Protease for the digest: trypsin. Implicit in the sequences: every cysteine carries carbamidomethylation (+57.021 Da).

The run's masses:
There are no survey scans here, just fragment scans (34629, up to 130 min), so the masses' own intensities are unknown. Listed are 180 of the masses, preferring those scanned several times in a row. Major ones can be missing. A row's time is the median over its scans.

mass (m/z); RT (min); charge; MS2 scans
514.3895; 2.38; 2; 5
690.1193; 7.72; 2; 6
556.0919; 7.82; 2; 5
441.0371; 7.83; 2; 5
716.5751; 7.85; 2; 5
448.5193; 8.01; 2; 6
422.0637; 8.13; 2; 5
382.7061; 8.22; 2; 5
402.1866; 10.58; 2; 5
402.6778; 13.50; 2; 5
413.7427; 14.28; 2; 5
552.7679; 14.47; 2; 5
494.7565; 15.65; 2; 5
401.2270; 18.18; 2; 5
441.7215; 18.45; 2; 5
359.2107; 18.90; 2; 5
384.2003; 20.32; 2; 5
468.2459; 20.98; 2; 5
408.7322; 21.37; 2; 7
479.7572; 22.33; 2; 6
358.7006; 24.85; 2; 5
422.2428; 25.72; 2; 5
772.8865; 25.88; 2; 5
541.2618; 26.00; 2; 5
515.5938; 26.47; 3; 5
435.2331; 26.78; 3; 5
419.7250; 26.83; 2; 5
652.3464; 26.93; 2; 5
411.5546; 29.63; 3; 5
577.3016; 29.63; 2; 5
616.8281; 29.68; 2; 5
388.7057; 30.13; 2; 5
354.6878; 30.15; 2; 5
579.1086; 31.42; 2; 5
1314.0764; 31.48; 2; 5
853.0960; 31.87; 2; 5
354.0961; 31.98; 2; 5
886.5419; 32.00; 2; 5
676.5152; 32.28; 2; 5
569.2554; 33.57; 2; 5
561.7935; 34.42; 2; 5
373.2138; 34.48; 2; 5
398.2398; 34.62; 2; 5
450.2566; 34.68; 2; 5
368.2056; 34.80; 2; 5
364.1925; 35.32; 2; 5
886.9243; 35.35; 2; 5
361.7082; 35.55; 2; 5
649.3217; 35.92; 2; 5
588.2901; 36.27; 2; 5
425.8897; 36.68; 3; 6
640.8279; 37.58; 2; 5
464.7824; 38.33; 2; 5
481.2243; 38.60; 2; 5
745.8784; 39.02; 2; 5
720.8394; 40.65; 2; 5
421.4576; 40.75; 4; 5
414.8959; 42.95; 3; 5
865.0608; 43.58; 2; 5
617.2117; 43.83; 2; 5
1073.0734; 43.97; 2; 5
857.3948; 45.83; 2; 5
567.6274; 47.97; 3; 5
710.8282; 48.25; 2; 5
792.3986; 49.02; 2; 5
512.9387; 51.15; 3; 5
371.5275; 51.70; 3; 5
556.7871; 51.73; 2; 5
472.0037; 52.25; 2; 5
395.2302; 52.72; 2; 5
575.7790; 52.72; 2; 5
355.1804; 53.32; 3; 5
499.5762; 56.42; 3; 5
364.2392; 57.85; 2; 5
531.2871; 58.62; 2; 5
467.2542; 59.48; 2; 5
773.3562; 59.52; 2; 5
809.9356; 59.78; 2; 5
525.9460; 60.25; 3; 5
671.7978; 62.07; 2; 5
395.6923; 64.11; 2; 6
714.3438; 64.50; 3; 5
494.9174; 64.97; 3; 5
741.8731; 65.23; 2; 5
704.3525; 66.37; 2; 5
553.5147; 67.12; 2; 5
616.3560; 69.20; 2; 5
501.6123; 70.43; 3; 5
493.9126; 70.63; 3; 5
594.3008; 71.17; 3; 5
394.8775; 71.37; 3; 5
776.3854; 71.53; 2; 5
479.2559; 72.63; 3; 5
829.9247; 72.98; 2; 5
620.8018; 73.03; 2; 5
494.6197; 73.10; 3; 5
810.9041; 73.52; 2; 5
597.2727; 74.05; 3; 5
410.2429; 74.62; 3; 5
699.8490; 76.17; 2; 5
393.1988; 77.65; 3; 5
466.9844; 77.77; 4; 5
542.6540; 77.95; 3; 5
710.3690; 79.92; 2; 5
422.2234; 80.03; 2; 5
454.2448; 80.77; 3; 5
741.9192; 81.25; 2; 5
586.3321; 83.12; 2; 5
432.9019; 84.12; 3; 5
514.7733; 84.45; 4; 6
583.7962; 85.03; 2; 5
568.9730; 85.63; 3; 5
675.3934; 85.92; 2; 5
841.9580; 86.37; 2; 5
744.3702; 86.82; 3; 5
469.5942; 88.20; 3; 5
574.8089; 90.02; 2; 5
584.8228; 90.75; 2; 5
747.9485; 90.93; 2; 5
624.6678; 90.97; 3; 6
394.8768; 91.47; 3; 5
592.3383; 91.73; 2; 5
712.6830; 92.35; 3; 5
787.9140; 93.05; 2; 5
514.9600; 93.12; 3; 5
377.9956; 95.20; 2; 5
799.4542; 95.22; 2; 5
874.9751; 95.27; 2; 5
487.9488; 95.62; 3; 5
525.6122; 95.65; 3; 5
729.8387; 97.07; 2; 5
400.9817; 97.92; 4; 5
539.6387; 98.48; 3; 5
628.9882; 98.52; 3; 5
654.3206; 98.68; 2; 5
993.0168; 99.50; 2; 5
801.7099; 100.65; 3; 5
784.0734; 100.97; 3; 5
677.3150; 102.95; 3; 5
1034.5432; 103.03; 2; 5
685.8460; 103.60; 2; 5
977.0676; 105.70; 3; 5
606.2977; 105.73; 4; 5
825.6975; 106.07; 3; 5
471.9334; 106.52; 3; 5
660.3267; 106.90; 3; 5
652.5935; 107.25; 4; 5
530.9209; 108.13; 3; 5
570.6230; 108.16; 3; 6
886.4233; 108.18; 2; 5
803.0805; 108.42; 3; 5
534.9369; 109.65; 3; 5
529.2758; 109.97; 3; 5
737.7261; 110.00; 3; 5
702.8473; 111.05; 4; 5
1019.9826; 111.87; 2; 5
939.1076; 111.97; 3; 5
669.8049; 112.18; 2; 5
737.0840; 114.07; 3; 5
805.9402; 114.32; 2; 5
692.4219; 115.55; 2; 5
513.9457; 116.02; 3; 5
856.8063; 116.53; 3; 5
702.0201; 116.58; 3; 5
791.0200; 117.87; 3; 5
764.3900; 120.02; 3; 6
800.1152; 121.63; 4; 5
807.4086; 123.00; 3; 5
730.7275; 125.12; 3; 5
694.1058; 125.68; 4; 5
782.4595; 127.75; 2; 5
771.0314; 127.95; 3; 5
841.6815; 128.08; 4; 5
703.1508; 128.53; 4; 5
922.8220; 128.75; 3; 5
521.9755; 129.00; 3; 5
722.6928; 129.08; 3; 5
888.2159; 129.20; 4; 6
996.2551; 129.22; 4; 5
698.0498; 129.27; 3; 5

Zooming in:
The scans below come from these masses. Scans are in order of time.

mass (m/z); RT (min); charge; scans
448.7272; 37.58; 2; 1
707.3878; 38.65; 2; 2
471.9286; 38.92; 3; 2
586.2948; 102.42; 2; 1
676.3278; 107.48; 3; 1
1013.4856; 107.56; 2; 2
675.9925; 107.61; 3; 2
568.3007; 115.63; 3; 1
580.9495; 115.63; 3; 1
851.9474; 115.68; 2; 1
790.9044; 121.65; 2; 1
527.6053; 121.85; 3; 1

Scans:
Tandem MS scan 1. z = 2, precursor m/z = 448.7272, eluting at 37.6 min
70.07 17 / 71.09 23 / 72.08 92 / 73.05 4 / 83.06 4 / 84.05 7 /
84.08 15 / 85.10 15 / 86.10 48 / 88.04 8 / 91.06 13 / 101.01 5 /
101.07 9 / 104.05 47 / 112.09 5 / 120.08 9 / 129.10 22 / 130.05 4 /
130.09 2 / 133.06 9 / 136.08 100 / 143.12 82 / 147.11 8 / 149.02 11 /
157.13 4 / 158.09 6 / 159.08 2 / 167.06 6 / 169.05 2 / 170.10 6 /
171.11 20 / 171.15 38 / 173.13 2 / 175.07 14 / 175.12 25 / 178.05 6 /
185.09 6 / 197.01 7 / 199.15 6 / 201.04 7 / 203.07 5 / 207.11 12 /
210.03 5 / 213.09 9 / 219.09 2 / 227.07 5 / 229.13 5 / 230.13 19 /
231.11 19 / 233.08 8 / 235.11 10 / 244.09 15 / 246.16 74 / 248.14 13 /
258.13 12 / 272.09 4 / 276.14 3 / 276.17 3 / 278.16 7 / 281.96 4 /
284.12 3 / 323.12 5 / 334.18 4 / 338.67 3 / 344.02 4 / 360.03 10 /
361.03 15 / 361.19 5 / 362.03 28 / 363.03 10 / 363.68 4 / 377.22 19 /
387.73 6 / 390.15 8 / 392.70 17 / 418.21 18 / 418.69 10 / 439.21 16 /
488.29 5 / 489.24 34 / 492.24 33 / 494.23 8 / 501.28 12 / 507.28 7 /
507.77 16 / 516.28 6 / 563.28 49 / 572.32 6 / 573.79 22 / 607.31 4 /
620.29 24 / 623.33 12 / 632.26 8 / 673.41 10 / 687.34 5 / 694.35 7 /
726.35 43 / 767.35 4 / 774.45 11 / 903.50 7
Assignments:
y1 +R	175.12
y2 +T	276.17
y3 +T	377.22
y4 +D	492.24
y5 +A	563.28
y6 +Y	726.35
y6^2	363.68
b2 +GL	171.11
b3 +Y	334.18
y1-NH3	158.09
a2	143.12
Imm-L/I	86.10
Imm-D	88.04
Imm-R-NH3	112.09
Imm-Y	136.08
Candidates:
1) GLYADTTR	99%
Likely co-fragmented peptide: QFMAGDAR (2+, m/z 448.21): y2 246.16, b2 276.14, y3 361.19, y4 418.21, y5 489.24, y6 620.29

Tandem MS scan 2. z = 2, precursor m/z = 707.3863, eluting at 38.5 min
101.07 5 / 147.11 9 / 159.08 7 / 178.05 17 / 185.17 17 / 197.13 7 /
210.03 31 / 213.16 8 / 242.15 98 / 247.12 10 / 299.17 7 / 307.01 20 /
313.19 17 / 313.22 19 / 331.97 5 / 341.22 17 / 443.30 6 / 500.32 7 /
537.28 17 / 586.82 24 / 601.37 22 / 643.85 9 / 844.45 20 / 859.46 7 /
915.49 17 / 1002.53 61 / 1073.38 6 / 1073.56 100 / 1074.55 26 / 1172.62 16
Assignments:
y1 +K	147.11
y4 +PAK	443.30
y5 +G	500.32
y6 +T	601.37
y8 +QD	844.45
y9 +A	915.49
y10 +S	1002.53
y11 +A	1073.56
y11^2	537.28
y12 +V	1172.62
y12^2	586.82
b3 +GAL	242.15
b4 +V	341.22
a2	101.07
a4	313.22
int. AS	159.08
int. LV-CO	185.17
int. LV	213.16
Candidates:
1) GALVASAQDTGPAKK	99%

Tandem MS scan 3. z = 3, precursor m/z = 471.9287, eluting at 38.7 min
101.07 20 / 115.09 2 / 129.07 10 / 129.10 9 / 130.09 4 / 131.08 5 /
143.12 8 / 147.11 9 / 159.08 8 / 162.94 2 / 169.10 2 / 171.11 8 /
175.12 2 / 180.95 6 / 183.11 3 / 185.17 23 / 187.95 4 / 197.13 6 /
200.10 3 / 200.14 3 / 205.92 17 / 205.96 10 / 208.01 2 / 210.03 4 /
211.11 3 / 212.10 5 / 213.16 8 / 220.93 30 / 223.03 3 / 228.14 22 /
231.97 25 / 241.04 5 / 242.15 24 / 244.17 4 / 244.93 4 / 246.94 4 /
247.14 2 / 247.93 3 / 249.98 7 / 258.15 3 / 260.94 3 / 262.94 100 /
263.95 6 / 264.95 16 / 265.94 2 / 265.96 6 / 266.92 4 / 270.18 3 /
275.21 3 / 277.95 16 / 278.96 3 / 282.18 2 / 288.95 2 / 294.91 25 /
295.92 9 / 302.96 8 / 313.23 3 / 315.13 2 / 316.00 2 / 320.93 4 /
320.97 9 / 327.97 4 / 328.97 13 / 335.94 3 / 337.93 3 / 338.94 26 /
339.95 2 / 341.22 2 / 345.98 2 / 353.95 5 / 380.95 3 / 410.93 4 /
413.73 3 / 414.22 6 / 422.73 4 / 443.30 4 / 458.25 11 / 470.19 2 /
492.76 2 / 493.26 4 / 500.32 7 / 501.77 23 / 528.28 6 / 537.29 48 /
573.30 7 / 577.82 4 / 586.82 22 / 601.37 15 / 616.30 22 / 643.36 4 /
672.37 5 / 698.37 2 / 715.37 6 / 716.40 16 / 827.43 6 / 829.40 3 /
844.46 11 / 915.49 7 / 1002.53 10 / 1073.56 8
Same neutral mass as scan 2, in a different charge state and at about the same time. Shared peaks include that scan's y5, y6, y8, y9, y10, y11, y11^2 and y12^2.
Assignments:
y1 +K	147.11
y2 +K	275.21
y4 +PA	443.30
y5 +G	500.32
y6 +T	601.37
y7 +D	716.40
y8 +Q	844.46
y8^2	422.73
y9 +A	915.49
y9^2	458.25
y10 +S	1002.53
y10^2	501.77
y11 +A	1073.56
y11^2	537.29
y12^2 +V	586.82
y13^2 +L	643.36
b2 +GA	129.07
b3 +L	242.15
b4 +V	341.22
y1-H2O	129.10
y1-NH3	130.09
y8-NH3	827.43
y8-H2O^2	413.73
y8-NH3^2	414.22
y10-H2O^2	492.76
y10-NH3^2	493.26
y11-H2O^2	528.28
y12-H2O^2	577.82
a2	101.07
a4	313.23
int. VAS	258.15
int. AQD	315.13
Candidates:
1) GALVASAQDTGPAKK	99%

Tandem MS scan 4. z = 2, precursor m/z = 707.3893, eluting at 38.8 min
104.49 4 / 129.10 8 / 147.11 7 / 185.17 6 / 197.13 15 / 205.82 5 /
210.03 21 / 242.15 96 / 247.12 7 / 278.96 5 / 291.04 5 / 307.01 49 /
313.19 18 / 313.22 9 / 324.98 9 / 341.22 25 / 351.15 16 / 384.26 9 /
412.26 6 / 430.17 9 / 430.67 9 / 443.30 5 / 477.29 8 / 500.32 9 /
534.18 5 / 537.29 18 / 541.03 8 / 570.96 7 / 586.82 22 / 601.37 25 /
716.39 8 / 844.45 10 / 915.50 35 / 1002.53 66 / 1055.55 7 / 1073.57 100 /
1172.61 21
The same neutral mass as scan 3, in a different charge state and at about the same time. Shared peaks include scan 3's y6, y7, y8, y9, y10, y11, y11^2 and y12^2.
Assignments:
y1 +K	147.11
y4 +PAK	443.30
y5 +G	500.32
y6 +T	601.37
y7 +D	716.39
y8 +Q	844.45
y9 +A	915.50
y10 +S	1002.53
y11 +A	1073.57
y11^2	537.29
y12^2 +V	586.82
b3 +GAL	242.15
b4 +V	341.22
b5 +A	412.26
y1-H2O	129.10
y11-H2O	1055.55
a5	384.26
Candidates:
1) GALVASAQDTGPAKK	99%

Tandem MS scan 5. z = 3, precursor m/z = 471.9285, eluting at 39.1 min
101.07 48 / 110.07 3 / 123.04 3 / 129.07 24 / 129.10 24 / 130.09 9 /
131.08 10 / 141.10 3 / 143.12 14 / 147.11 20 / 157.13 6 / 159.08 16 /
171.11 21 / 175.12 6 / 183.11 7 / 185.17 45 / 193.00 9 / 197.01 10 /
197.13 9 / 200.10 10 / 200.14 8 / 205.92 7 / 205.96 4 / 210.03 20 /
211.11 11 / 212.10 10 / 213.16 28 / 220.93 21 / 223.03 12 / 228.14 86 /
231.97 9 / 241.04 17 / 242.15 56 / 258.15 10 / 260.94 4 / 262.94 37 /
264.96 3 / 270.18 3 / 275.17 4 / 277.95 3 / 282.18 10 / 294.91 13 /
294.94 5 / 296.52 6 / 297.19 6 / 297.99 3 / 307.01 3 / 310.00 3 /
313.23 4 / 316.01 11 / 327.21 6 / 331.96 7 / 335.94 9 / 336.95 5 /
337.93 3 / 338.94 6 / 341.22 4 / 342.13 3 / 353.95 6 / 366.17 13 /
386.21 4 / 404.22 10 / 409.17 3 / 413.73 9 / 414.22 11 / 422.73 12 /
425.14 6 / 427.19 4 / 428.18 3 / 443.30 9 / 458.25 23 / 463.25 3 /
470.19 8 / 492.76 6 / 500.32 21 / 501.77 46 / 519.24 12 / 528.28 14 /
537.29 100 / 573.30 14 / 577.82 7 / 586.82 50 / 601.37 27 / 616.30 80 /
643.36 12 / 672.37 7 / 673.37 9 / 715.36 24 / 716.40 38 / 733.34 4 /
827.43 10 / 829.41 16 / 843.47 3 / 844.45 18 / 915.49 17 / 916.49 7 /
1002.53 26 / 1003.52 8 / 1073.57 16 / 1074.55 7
The same neutral mass as scan 4, at another charge and at about the same time. The peaks in common include that scan's y6, y7, y8, y9, y10, y11, y11^2 and y12^2.
Assignments:
y1 +K	147.11
y4 +PAK	443.30
y5 +G	500.32
y6 +T	601.37
y7 +D	716.40
y8 +Q	844.45
y8^2	422.73
y9 +A	915.49
y9^2	458.25
y10 +S	1002.53
y10^2	501.77
y11 +A	1073.57
y11^2	537.29
y12^2 +V	586.82
y13^2 +L	643.36
b2 +GA	129.07
b3 +L	242.15
b4 +V	341.22
y1-H2O	129.10
y1-NH3	130.09
y8-NH3	827.43
y8-H2O^2	413.73
y8-NH3^2	414.22
y10-H2O^2	492.76
y11-H2O^2	528.28
y12-H2O^2	577.82
a2	101.07
a4	313.23
int. AS-CO	131.08
int. VA-CO	143.12
int. AS	159.08
int. VA	171.11
int. LV-CO	185.17
int. AQ	200.10
int. AK	200.14
int. LV	213.16
int. VAS	258.15
int. PAK	297.19
Candidates:
1) GALVASAQDTGPAKK	99%

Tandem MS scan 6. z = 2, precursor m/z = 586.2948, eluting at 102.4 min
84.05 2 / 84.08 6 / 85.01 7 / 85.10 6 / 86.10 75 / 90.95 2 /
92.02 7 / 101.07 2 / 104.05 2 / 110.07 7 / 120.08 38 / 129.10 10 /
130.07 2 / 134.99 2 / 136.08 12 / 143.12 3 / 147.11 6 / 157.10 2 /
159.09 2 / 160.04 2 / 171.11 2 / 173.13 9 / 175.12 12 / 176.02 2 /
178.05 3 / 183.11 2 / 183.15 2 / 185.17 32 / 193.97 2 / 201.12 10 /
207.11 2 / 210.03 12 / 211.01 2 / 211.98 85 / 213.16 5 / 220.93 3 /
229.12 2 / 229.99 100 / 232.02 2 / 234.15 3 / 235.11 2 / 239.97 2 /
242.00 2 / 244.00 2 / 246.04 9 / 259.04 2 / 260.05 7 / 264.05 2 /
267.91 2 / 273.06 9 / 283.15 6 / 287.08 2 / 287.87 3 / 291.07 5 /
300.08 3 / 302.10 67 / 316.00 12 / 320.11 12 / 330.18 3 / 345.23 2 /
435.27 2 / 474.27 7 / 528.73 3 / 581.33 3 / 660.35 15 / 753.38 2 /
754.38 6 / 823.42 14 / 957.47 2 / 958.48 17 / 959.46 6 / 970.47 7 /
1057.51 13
Assignments: -
Candidates: not identified
Part of the spectrum fits: ISFYWEAVR (2+, m/z 585.80): y1 175.12, b2 201.12, y3 345.23, y4 474.27, y5 660.35, y7 970.47, y8 1057.51

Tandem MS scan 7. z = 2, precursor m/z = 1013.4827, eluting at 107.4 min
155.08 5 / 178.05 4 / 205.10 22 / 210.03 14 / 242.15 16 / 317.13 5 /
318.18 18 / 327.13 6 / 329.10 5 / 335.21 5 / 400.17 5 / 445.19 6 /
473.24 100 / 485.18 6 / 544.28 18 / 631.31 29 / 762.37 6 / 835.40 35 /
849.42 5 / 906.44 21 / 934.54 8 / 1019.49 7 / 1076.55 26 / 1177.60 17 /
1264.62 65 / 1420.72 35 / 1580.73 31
Assignments:
y4	473.24
y5 +A	544.28
y6 +S	631.31
y8 +GF	835.40
y9 +A	906.44
y11 +GL	1076.55
y12 +T	1177.60
y13 +S	1264.62
y15 +GV	1420.72
y16 +C	1580.73
b2 +GF	205.10
b3 +L	318.18
b7	762.37
int. LQ	242.15
int. CGV	317.13
int. PND	327.13
int. QCGV	445.19
Candidates:
1) GFLQCGVSTGLAGFSAPNDK	90%

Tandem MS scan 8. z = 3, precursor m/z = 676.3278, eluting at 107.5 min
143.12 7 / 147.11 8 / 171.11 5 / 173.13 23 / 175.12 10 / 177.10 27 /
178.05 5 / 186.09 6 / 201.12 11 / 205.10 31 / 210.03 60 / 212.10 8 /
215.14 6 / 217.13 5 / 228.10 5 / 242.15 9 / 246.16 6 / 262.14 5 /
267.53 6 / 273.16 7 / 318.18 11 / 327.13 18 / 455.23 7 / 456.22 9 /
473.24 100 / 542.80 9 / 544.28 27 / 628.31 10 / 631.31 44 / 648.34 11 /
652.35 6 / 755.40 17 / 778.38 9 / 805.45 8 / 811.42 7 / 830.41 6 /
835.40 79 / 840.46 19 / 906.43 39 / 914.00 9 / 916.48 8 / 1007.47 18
Assignments:
y1 +K	147.11
y2 +D	262.14
y4 +PN	473.24
y5 +A	544.28
y6 +S	631.31
y7 +F	778.38
y8 +G	835.40
y9 +A	906.43
b2 +GF	205.10
b3 +L	318.18
b10	1007.47
y4-H2O	455.23
y4-NH3	456.22
a2	177.10
int. GL-CO	143.12
int. GL	171.11
int. PN	212.10
int. LQ	242.15
int. PND	327.13
Candidates:
1) GFLQCGVSTGLAGFSAPNDK isolated at M+1	99%

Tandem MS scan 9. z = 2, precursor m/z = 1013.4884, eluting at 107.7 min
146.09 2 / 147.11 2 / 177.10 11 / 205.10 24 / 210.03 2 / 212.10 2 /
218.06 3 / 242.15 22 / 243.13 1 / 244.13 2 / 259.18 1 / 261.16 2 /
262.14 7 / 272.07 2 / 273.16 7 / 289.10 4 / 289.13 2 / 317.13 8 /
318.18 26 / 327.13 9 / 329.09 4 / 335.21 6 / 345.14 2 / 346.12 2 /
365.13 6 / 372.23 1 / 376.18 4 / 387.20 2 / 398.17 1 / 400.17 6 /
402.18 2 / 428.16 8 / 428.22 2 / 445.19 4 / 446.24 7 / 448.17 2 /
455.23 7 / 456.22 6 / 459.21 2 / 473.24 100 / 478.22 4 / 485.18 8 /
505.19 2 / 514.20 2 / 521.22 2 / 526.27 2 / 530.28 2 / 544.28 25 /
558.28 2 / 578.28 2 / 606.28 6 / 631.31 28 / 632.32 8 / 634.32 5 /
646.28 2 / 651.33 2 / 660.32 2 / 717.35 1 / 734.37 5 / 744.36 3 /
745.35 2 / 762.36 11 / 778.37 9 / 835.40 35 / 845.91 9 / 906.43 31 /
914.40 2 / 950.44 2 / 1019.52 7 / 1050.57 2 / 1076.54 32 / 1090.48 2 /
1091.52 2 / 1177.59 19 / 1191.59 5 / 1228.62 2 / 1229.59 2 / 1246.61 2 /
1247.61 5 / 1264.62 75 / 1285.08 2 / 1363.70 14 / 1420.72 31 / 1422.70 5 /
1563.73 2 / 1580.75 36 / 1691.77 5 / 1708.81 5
The same precursor as scan 7 and at about the same time. Recurring here: that scan's y6, y8, y9, y11, y12, y13, y15 and y16.
Assignments:
y1 +K	147.11
y2 +D	262.14
y3 +N	376.18
y4 +P	473.24
y5 +A	544.28
y6 +S	631.31
y7 +F	778.37
y8 +G	835.40
y9 +A	906.43
y10 +L	1019.52
y11 +G	1076.54
y12 +T	1177.59
y13 +S	1264.62
y14 +V	1363.70
y15 +G	1420.72
y16 +C	1580.75
y17 +Q	1708.81
b2 +GF	205.10
b3 +L	318.18
b4 +Q	446.24
b7 +CGV	762.36
b9 +ST	950.44
b12 +GLA	1191.59
y2-H2O	244.13
y4-H2O	455.23
y4-NH3	456.22
y5-H2O	526.27
y13-H2O	1246.61
y13-NH3	1247.61
y17-NH3	1691.77
y17-H2O^2	845.91
b7-H2O	744.36
a2	177.10
a7	734.37
int. PN	212.10
int. CG	218.06
int. LQ	242.15
int. FL	261.16
int. QC	289.10
int. CGV	317.13
int. PND	327.13
int. QCG	346.12
int. APND	398.17
int. LQC	402.18
int. QCGV	445.19
Candidates:
1) GFLQCGVSTGLAGFSAPNDK	99%

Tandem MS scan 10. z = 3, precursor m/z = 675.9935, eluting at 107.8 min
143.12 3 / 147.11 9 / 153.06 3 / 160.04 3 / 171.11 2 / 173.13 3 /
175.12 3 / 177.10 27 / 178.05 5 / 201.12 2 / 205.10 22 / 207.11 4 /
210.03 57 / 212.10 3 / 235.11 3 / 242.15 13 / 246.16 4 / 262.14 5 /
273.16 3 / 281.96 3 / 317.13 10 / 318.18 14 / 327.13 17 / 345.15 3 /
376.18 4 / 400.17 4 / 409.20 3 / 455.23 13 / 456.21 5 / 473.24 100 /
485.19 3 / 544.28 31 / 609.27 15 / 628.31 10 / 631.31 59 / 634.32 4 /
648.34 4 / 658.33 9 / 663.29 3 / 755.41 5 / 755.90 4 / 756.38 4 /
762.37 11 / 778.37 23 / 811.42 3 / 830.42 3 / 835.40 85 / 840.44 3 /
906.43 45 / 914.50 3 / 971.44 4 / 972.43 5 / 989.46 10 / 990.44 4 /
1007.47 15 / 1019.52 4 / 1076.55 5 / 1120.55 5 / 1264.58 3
Same neutral mass as scan 9, at another charge and at about the same time. Recurring here: that scan's y4, y5, y6, y7, y8, y9, y10 and y11.
Assignments:
y1 +K	147.11
y2 +D	262.14
y3 +N	376.18
y4 +P	473.24
y5 +A	544.28
y6 +S	631.31
y7 +F	778.37
y8 +G	835.40
y9 +A	906.43
y10 +L	1019.52
y11 +G	1076.55
b2 +GF	205.10
b3 +L	318.18
b6 +QCG	663.29
b7 +V	762.37
b10 +STG	1007.47
b11 +L	1120.55
y4-H2O	455.23
y4-NH3	456.21
y8-H2O^2	409.20
b10-H2O	989.46
b10-NH3	990.44
a2	177.10
int. GL-CO	143.12
int. GL	171.11
int. FS-CO	207.11
int. PN	212.10
int. FS	235.11
int. LQ	242.15
int. CGV	317.13
int. PND	327.13
Candidates:
1) GFLQCGVSTGLAGFSAPNDK	99%

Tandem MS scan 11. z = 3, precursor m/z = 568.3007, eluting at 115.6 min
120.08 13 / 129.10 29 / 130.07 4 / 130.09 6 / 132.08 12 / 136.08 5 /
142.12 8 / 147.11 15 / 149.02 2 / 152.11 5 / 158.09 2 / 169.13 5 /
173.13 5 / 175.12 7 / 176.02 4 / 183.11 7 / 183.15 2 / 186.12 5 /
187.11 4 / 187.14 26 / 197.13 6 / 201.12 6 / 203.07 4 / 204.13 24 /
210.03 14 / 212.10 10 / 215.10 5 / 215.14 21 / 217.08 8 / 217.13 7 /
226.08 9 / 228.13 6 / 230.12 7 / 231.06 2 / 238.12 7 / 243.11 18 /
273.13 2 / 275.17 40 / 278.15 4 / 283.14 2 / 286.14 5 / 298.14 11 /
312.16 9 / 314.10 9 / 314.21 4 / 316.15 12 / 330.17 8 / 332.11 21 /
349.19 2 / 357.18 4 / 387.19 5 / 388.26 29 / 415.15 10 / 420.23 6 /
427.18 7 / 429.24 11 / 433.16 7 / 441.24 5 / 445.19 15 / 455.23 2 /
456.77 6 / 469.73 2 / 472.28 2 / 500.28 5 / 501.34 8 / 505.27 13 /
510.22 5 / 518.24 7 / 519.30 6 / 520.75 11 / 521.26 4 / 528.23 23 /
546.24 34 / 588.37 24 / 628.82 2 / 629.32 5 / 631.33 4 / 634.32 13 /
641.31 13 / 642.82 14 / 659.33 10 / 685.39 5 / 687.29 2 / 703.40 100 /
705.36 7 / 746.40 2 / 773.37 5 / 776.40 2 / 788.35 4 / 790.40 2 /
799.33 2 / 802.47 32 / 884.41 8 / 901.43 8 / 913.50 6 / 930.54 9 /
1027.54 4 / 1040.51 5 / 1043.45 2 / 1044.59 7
Assignments:
y1 +K	147.11
y2 +G	204.13
y3 +A	275.17
y4 +L	388.26
y5 +L	501.34
y6 +S	588.37
y7 +D	703.40
y8 +V	802.47
b2 +LT	215.14
b3 +D	330.17
b4 +D	445.19
b5 +T	546.24
b6 +I	659.33
b7 +N	773.37
b8 +Q	901.43
y1-H2O	129.10
y1-NH3	130.09
y2-H2O	186.12
y2-NH3	187.11
y7-H2O	685.39
y9-NH3	913.50
y9-H2O^2	456.77
y10-NH3	1027.54
b2-H2O	197.13
b3-H2O	312.16
b4-H2O	427.18
b5-H2O	528.23
b6-H2O	641.31
b8-NH3	884.41
a2	187.14
a5	518.24
a6	631.33
int. SL-CO	173.13
int. SL-H2O	183.11
int. SL	201.12
int. DS	203.07
int. VD	215.10
int. TD	217.08
int. IN	228.13
int. DD	231.06
int. NQ	243.11
int. DSL-H2O	298.14
int. TDD-H2O	314.10
int. SLL	314.21
int. DSL	316.15
int. TDD	332.11
int. DSLL	429.24
int. TDDT	433.16
Candidates:
1) LTDDTINQVDSLLAGK	99%
Likely co-fragmented peptide: LKAGECHLMPFPNAADVAAMK (4+, m/z 568.53): y2 278.15, y3 349.19, y4 420.23, y5 519.30, y6 634.32, y7 705.36, y8 776.40, b9 1040.51

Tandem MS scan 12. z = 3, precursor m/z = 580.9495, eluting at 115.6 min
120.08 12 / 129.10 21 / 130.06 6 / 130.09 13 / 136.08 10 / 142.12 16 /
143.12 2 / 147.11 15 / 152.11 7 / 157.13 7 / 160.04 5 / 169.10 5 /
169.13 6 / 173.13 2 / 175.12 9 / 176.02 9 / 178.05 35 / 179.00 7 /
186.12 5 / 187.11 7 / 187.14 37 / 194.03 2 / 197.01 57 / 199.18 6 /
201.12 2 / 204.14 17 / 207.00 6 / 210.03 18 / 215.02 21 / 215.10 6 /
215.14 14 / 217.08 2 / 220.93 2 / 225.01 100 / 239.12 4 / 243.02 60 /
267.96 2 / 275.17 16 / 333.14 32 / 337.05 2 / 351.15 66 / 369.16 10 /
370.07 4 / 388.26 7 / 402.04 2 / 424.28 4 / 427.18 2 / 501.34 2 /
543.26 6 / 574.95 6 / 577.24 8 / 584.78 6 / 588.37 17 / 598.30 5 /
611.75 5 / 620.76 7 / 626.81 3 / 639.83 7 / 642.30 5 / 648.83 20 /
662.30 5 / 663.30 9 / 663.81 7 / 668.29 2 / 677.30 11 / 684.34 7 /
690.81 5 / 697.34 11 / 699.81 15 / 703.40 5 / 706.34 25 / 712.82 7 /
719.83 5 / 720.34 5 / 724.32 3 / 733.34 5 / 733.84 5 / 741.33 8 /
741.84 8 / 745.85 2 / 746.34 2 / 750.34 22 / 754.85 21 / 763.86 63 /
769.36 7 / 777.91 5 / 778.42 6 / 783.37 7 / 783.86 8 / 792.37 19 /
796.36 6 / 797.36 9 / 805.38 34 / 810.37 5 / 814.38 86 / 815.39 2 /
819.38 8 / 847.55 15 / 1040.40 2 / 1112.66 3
Compared with scan 11, the neutral mass is about 37.95 Da heavier. The peaks in common include scan 11's b2, y1, y2, y3, y4, y5 and y6.
Assignments:
y1 +K	147.11
y2 +G	204.14
y3 +A	275.17
y4 +L	388.26
y5 +L	501.34
y6 +S	588.37
y11^2	598.30
y12^2 +T	648.83
y13^2 +D	706.34
y14^2 +D	763.86
y15^2 +T	814.38
y15^3	543.26
b2 +LT	215.14
y1-H2O	129.10
y1-NH3	130.09
y2-H2O	186.12
y2-NH3	187.11
y7-NH3	724.32
y12-H2O^2	639.83
y13-H2O^2	697.34
y14-H2O^2	754.85
y15-H2O^2	805.38
b4-H2O	427.18
a2	187.14
prec-H2O^3	574.95
Candidates:
1) LTDDTINQVDSLLAGK and a calcium ion in place of two protons (+37.947 Da), position not fixed by the fragments	90%

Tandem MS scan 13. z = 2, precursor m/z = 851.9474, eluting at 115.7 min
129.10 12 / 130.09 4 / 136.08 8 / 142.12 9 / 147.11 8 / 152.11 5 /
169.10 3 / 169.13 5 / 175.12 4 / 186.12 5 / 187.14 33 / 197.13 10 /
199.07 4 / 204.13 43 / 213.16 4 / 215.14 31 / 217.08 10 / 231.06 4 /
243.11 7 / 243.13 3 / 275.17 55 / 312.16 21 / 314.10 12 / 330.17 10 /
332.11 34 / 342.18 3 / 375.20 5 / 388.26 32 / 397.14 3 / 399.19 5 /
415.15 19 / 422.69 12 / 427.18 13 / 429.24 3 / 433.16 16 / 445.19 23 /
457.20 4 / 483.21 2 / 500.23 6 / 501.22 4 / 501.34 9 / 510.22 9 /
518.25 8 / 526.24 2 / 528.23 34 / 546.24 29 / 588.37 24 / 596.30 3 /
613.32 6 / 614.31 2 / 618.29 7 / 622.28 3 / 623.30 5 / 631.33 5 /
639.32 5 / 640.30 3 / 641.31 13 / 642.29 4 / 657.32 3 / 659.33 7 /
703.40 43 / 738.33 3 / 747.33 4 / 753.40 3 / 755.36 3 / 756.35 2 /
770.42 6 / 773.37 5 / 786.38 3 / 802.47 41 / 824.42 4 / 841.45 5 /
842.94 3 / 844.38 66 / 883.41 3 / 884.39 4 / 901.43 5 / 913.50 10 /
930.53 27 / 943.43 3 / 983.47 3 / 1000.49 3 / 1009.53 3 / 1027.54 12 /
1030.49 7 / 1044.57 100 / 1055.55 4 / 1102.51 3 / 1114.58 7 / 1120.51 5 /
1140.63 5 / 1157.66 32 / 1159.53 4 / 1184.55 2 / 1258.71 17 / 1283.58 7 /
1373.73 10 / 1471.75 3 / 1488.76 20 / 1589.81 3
The same neutral mass as scan 11, at another charge and at about the same time. Shared peaks include scan 11's y1, y2, y3, y4, y5, y6, y7 and y8.
Assignments:
y1 +K	147.11
y2 +G	204.13
y3 +A	275.17
y4 +L	388.26
y5 +L	501.34
y6 +S	588.37
y7 +D	703.40
y8 +V	802.47
y9 +Q	930.53
y10 +N	1044.57
y11 +I	1157.66
y12 +T	1258.71
y13 +D	1373.73
y14 +D	1488.76
y15 +T	1589.81
b2 +LT	215.14
b3 +D	330.17
b4 +D	445.19
b5 +T	546.24
b6 +I	659.33
b7 +N	773.37
b8 +Q	901.43
b9 +V	1000.49
y1-H2O	129.10
y1-NH3	130.09
y2-H2O	186.12
y9-NH3	913.50
y10-NH3	1027.54
y11-NH3	1140.63
b2-H2O	197.13
b3-H2O	312.16
b4-H2O	427.18
b5-H2O	528.23
b6-H2O	641.31
b7-H2O	755.36
b7-NH3	756.35
b8-H2O	883.41
b9-NH3	983.47
b11-H2O	1184.55
a2	187.14
a5	518.25
a6	631.33
prec-H2O^2	842.94
int. TD-H2O	199.07
int. TD	217.08
int. DD	231.06
int. NQ	243.11
int. TDD-H2O	314.10
int. TDD	332.11
int. NQV	342.18
int. DSLL	429.24
int. TDDT	433.16
Candidates:
1) LTDDTINQVDSLLAGK	99%
Likely co-fragmented peptide: EKFGDELETAYLESVPEGADAER (3+, m/z 852.39): y1 175.12, y3 375.20, y6 618.29, y7 747.33, y8 844.38, y10 1030.49, b10 1120.51, y11 1159.53, b11 1283.58

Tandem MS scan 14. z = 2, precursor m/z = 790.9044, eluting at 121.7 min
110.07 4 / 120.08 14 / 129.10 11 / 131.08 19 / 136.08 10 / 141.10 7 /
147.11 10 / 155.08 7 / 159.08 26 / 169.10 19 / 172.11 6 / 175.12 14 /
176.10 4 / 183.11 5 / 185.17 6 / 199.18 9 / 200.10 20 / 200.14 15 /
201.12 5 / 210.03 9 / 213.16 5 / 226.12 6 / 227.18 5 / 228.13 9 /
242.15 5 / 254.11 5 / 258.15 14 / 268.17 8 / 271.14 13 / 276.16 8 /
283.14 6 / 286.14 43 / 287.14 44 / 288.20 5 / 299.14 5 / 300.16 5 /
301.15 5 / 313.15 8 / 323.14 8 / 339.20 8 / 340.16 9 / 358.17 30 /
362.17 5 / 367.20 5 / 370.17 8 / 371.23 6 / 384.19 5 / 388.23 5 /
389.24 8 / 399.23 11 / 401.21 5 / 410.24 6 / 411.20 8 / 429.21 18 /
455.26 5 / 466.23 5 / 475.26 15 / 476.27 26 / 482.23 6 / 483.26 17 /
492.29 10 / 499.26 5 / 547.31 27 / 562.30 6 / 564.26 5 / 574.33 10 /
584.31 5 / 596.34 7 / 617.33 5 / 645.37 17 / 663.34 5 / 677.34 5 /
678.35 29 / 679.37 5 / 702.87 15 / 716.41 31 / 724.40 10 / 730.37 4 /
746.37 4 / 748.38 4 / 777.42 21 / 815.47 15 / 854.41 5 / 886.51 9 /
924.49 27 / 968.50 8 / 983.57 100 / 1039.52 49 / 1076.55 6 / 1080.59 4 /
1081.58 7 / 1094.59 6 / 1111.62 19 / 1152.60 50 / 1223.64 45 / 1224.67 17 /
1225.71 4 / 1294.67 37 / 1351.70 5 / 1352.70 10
Assignments:
y1 +K	147.11
y2 +E	276.16
y3 +I	389.24
y4 +S	476.27
y5 +A	547.31
y6 +M	678.35
y7 +V	777.42
y8 +F	924.49
y9 +D	1039.52
y10 +L	1152.60
y11 +A	1223.64
y12 +A	1294.67
b2 +SA	159.08
b3 +Q	287.14
b4 +A	358.17
b5 +A	429.21
y1-H2O	129.10
y2-H2O	258.15
y3-H2O	371.23
y13-H2O^2	702.87
b4-H2O	340.16
b5-H2O	411.20
a2	131.08
a5	401.21
int. AQ-CO	172.11
int. SI-H2O	183.11
int. AQ	200.10
int. SI	201.12
int. AQA	271.14
int. ALD	300.16
int. DFV	362.17
Imm-F	120.08
Candidates:
1) SAQAALDFVMASIEK	99%
Likely co-fragmented peptide: ADVIYTPASNLLQPAVAAVSAAAR (3+, m/z 790.43): y1 175.12, b3 286.14, y4 388.23, b4 399.23, y5 475.26, y6 574.33, y7 645.37, b6 663.34, y8 716.41, y9 815.47, y10 886.51, y11 983.57, y12 1111.62

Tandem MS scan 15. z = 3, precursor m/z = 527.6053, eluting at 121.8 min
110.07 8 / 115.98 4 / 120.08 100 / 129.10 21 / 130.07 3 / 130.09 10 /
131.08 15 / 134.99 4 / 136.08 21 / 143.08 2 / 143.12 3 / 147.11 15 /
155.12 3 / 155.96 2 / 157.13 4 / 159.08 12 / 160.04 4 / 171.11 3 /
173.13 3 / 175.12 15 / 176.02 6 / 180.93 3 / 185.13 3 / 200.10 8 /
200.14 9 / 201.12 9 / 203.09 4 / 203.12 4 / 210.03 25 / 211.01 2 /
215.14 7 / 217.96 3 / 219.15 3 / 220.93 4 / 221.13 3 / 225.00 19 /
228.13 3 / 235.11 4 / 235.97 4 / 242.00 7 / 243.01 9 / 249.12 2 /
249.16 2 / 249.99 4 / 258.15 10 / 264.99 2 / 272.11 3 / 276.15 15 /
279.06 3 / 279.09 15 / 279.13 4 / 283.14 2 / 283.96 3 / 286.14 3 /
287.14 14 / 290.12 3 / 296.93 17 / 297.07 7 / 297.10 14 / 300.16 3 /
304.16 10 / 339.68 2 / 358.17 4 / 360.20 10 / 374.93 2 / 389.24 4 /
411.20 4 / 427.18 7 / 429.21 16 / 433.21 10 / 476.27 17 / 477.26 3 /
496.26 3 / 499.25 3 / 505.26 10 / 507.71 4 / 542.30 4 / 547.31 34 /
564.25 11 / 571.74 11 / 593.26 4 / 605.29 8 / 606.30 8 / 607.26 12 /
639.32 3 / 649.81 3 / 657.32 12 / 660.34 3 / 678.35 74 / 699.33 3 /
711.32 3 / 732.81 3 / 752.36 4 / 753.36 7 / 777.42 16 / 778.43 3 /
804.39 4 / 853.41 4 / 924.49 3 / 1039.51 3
The same neutral mass as scan 14, in a different charge state and at about the same time. Shared peaks include scan 14's y2, y3, y4, y5, y6, y7, y8 and y9.
Assignments:
y1 +K	147.11
y2 +E	276.15
y3 +I	389.24
y4 +S	476.27
y5 +A	547.31
y6 +M	678.35
y6^2	339.68
y7 +V	777.42
y8 +F	924.49
y9 +D	1039.51
b2 +SA	159.08
b3 +Q	287.14
b4 +A	358.17
b5 +A	429.21
b6 +L	542.30
b7 +D	657.32
b8 +F	804.39
y1-H2O	129.10
y1-NH3	130.09
y2-H2O	258.15
y6-H2O	660.34
b5-H2O	411.20
b7-H2O	639.32
a2	131.08
int. AA	143.08
int. AL-CO	157.13
int. SI-CO	173.13
int. AL	185.13
int. AQ	200.10
int. SI	201.12
int. MA	203.09
int. MAS-H2O	272.11
int. MAS	290.12
int. ALD	300.16
Imm-F	120.08
Candidates:
1) SAQAALDFVMASIEK	99%

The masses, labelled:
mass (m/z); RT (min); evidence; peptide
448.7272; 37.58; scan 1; GLYADTTR
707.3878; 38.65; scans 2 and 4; GALVASAQDTGPAKK
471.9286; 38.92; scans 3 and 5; GALVASAQDTGPAKK
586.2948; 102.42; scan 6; unknown
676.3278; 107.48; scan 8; GFLQCGVSTGLAGFSAPNDK isolated at M+1
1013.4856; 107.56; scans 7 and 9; GFLQCGVSTGLAGFSAPNDK
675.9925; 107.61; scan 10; GFLQCGVSTGLAGFSAPNDK
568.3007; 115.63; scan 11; LTDDTINQVDSLLAGK
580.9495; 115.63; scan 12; LTDDTINQVDSLLAGK, carrying a calcium ion in place of two protons (+37.947 Da) at an undetermined site
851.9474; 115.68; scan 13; LTDDTINQVDSLLAGK
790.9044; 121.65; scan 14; SAQAALDFVMASIEK
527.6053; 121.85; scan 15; SAQAALDFVMASIEK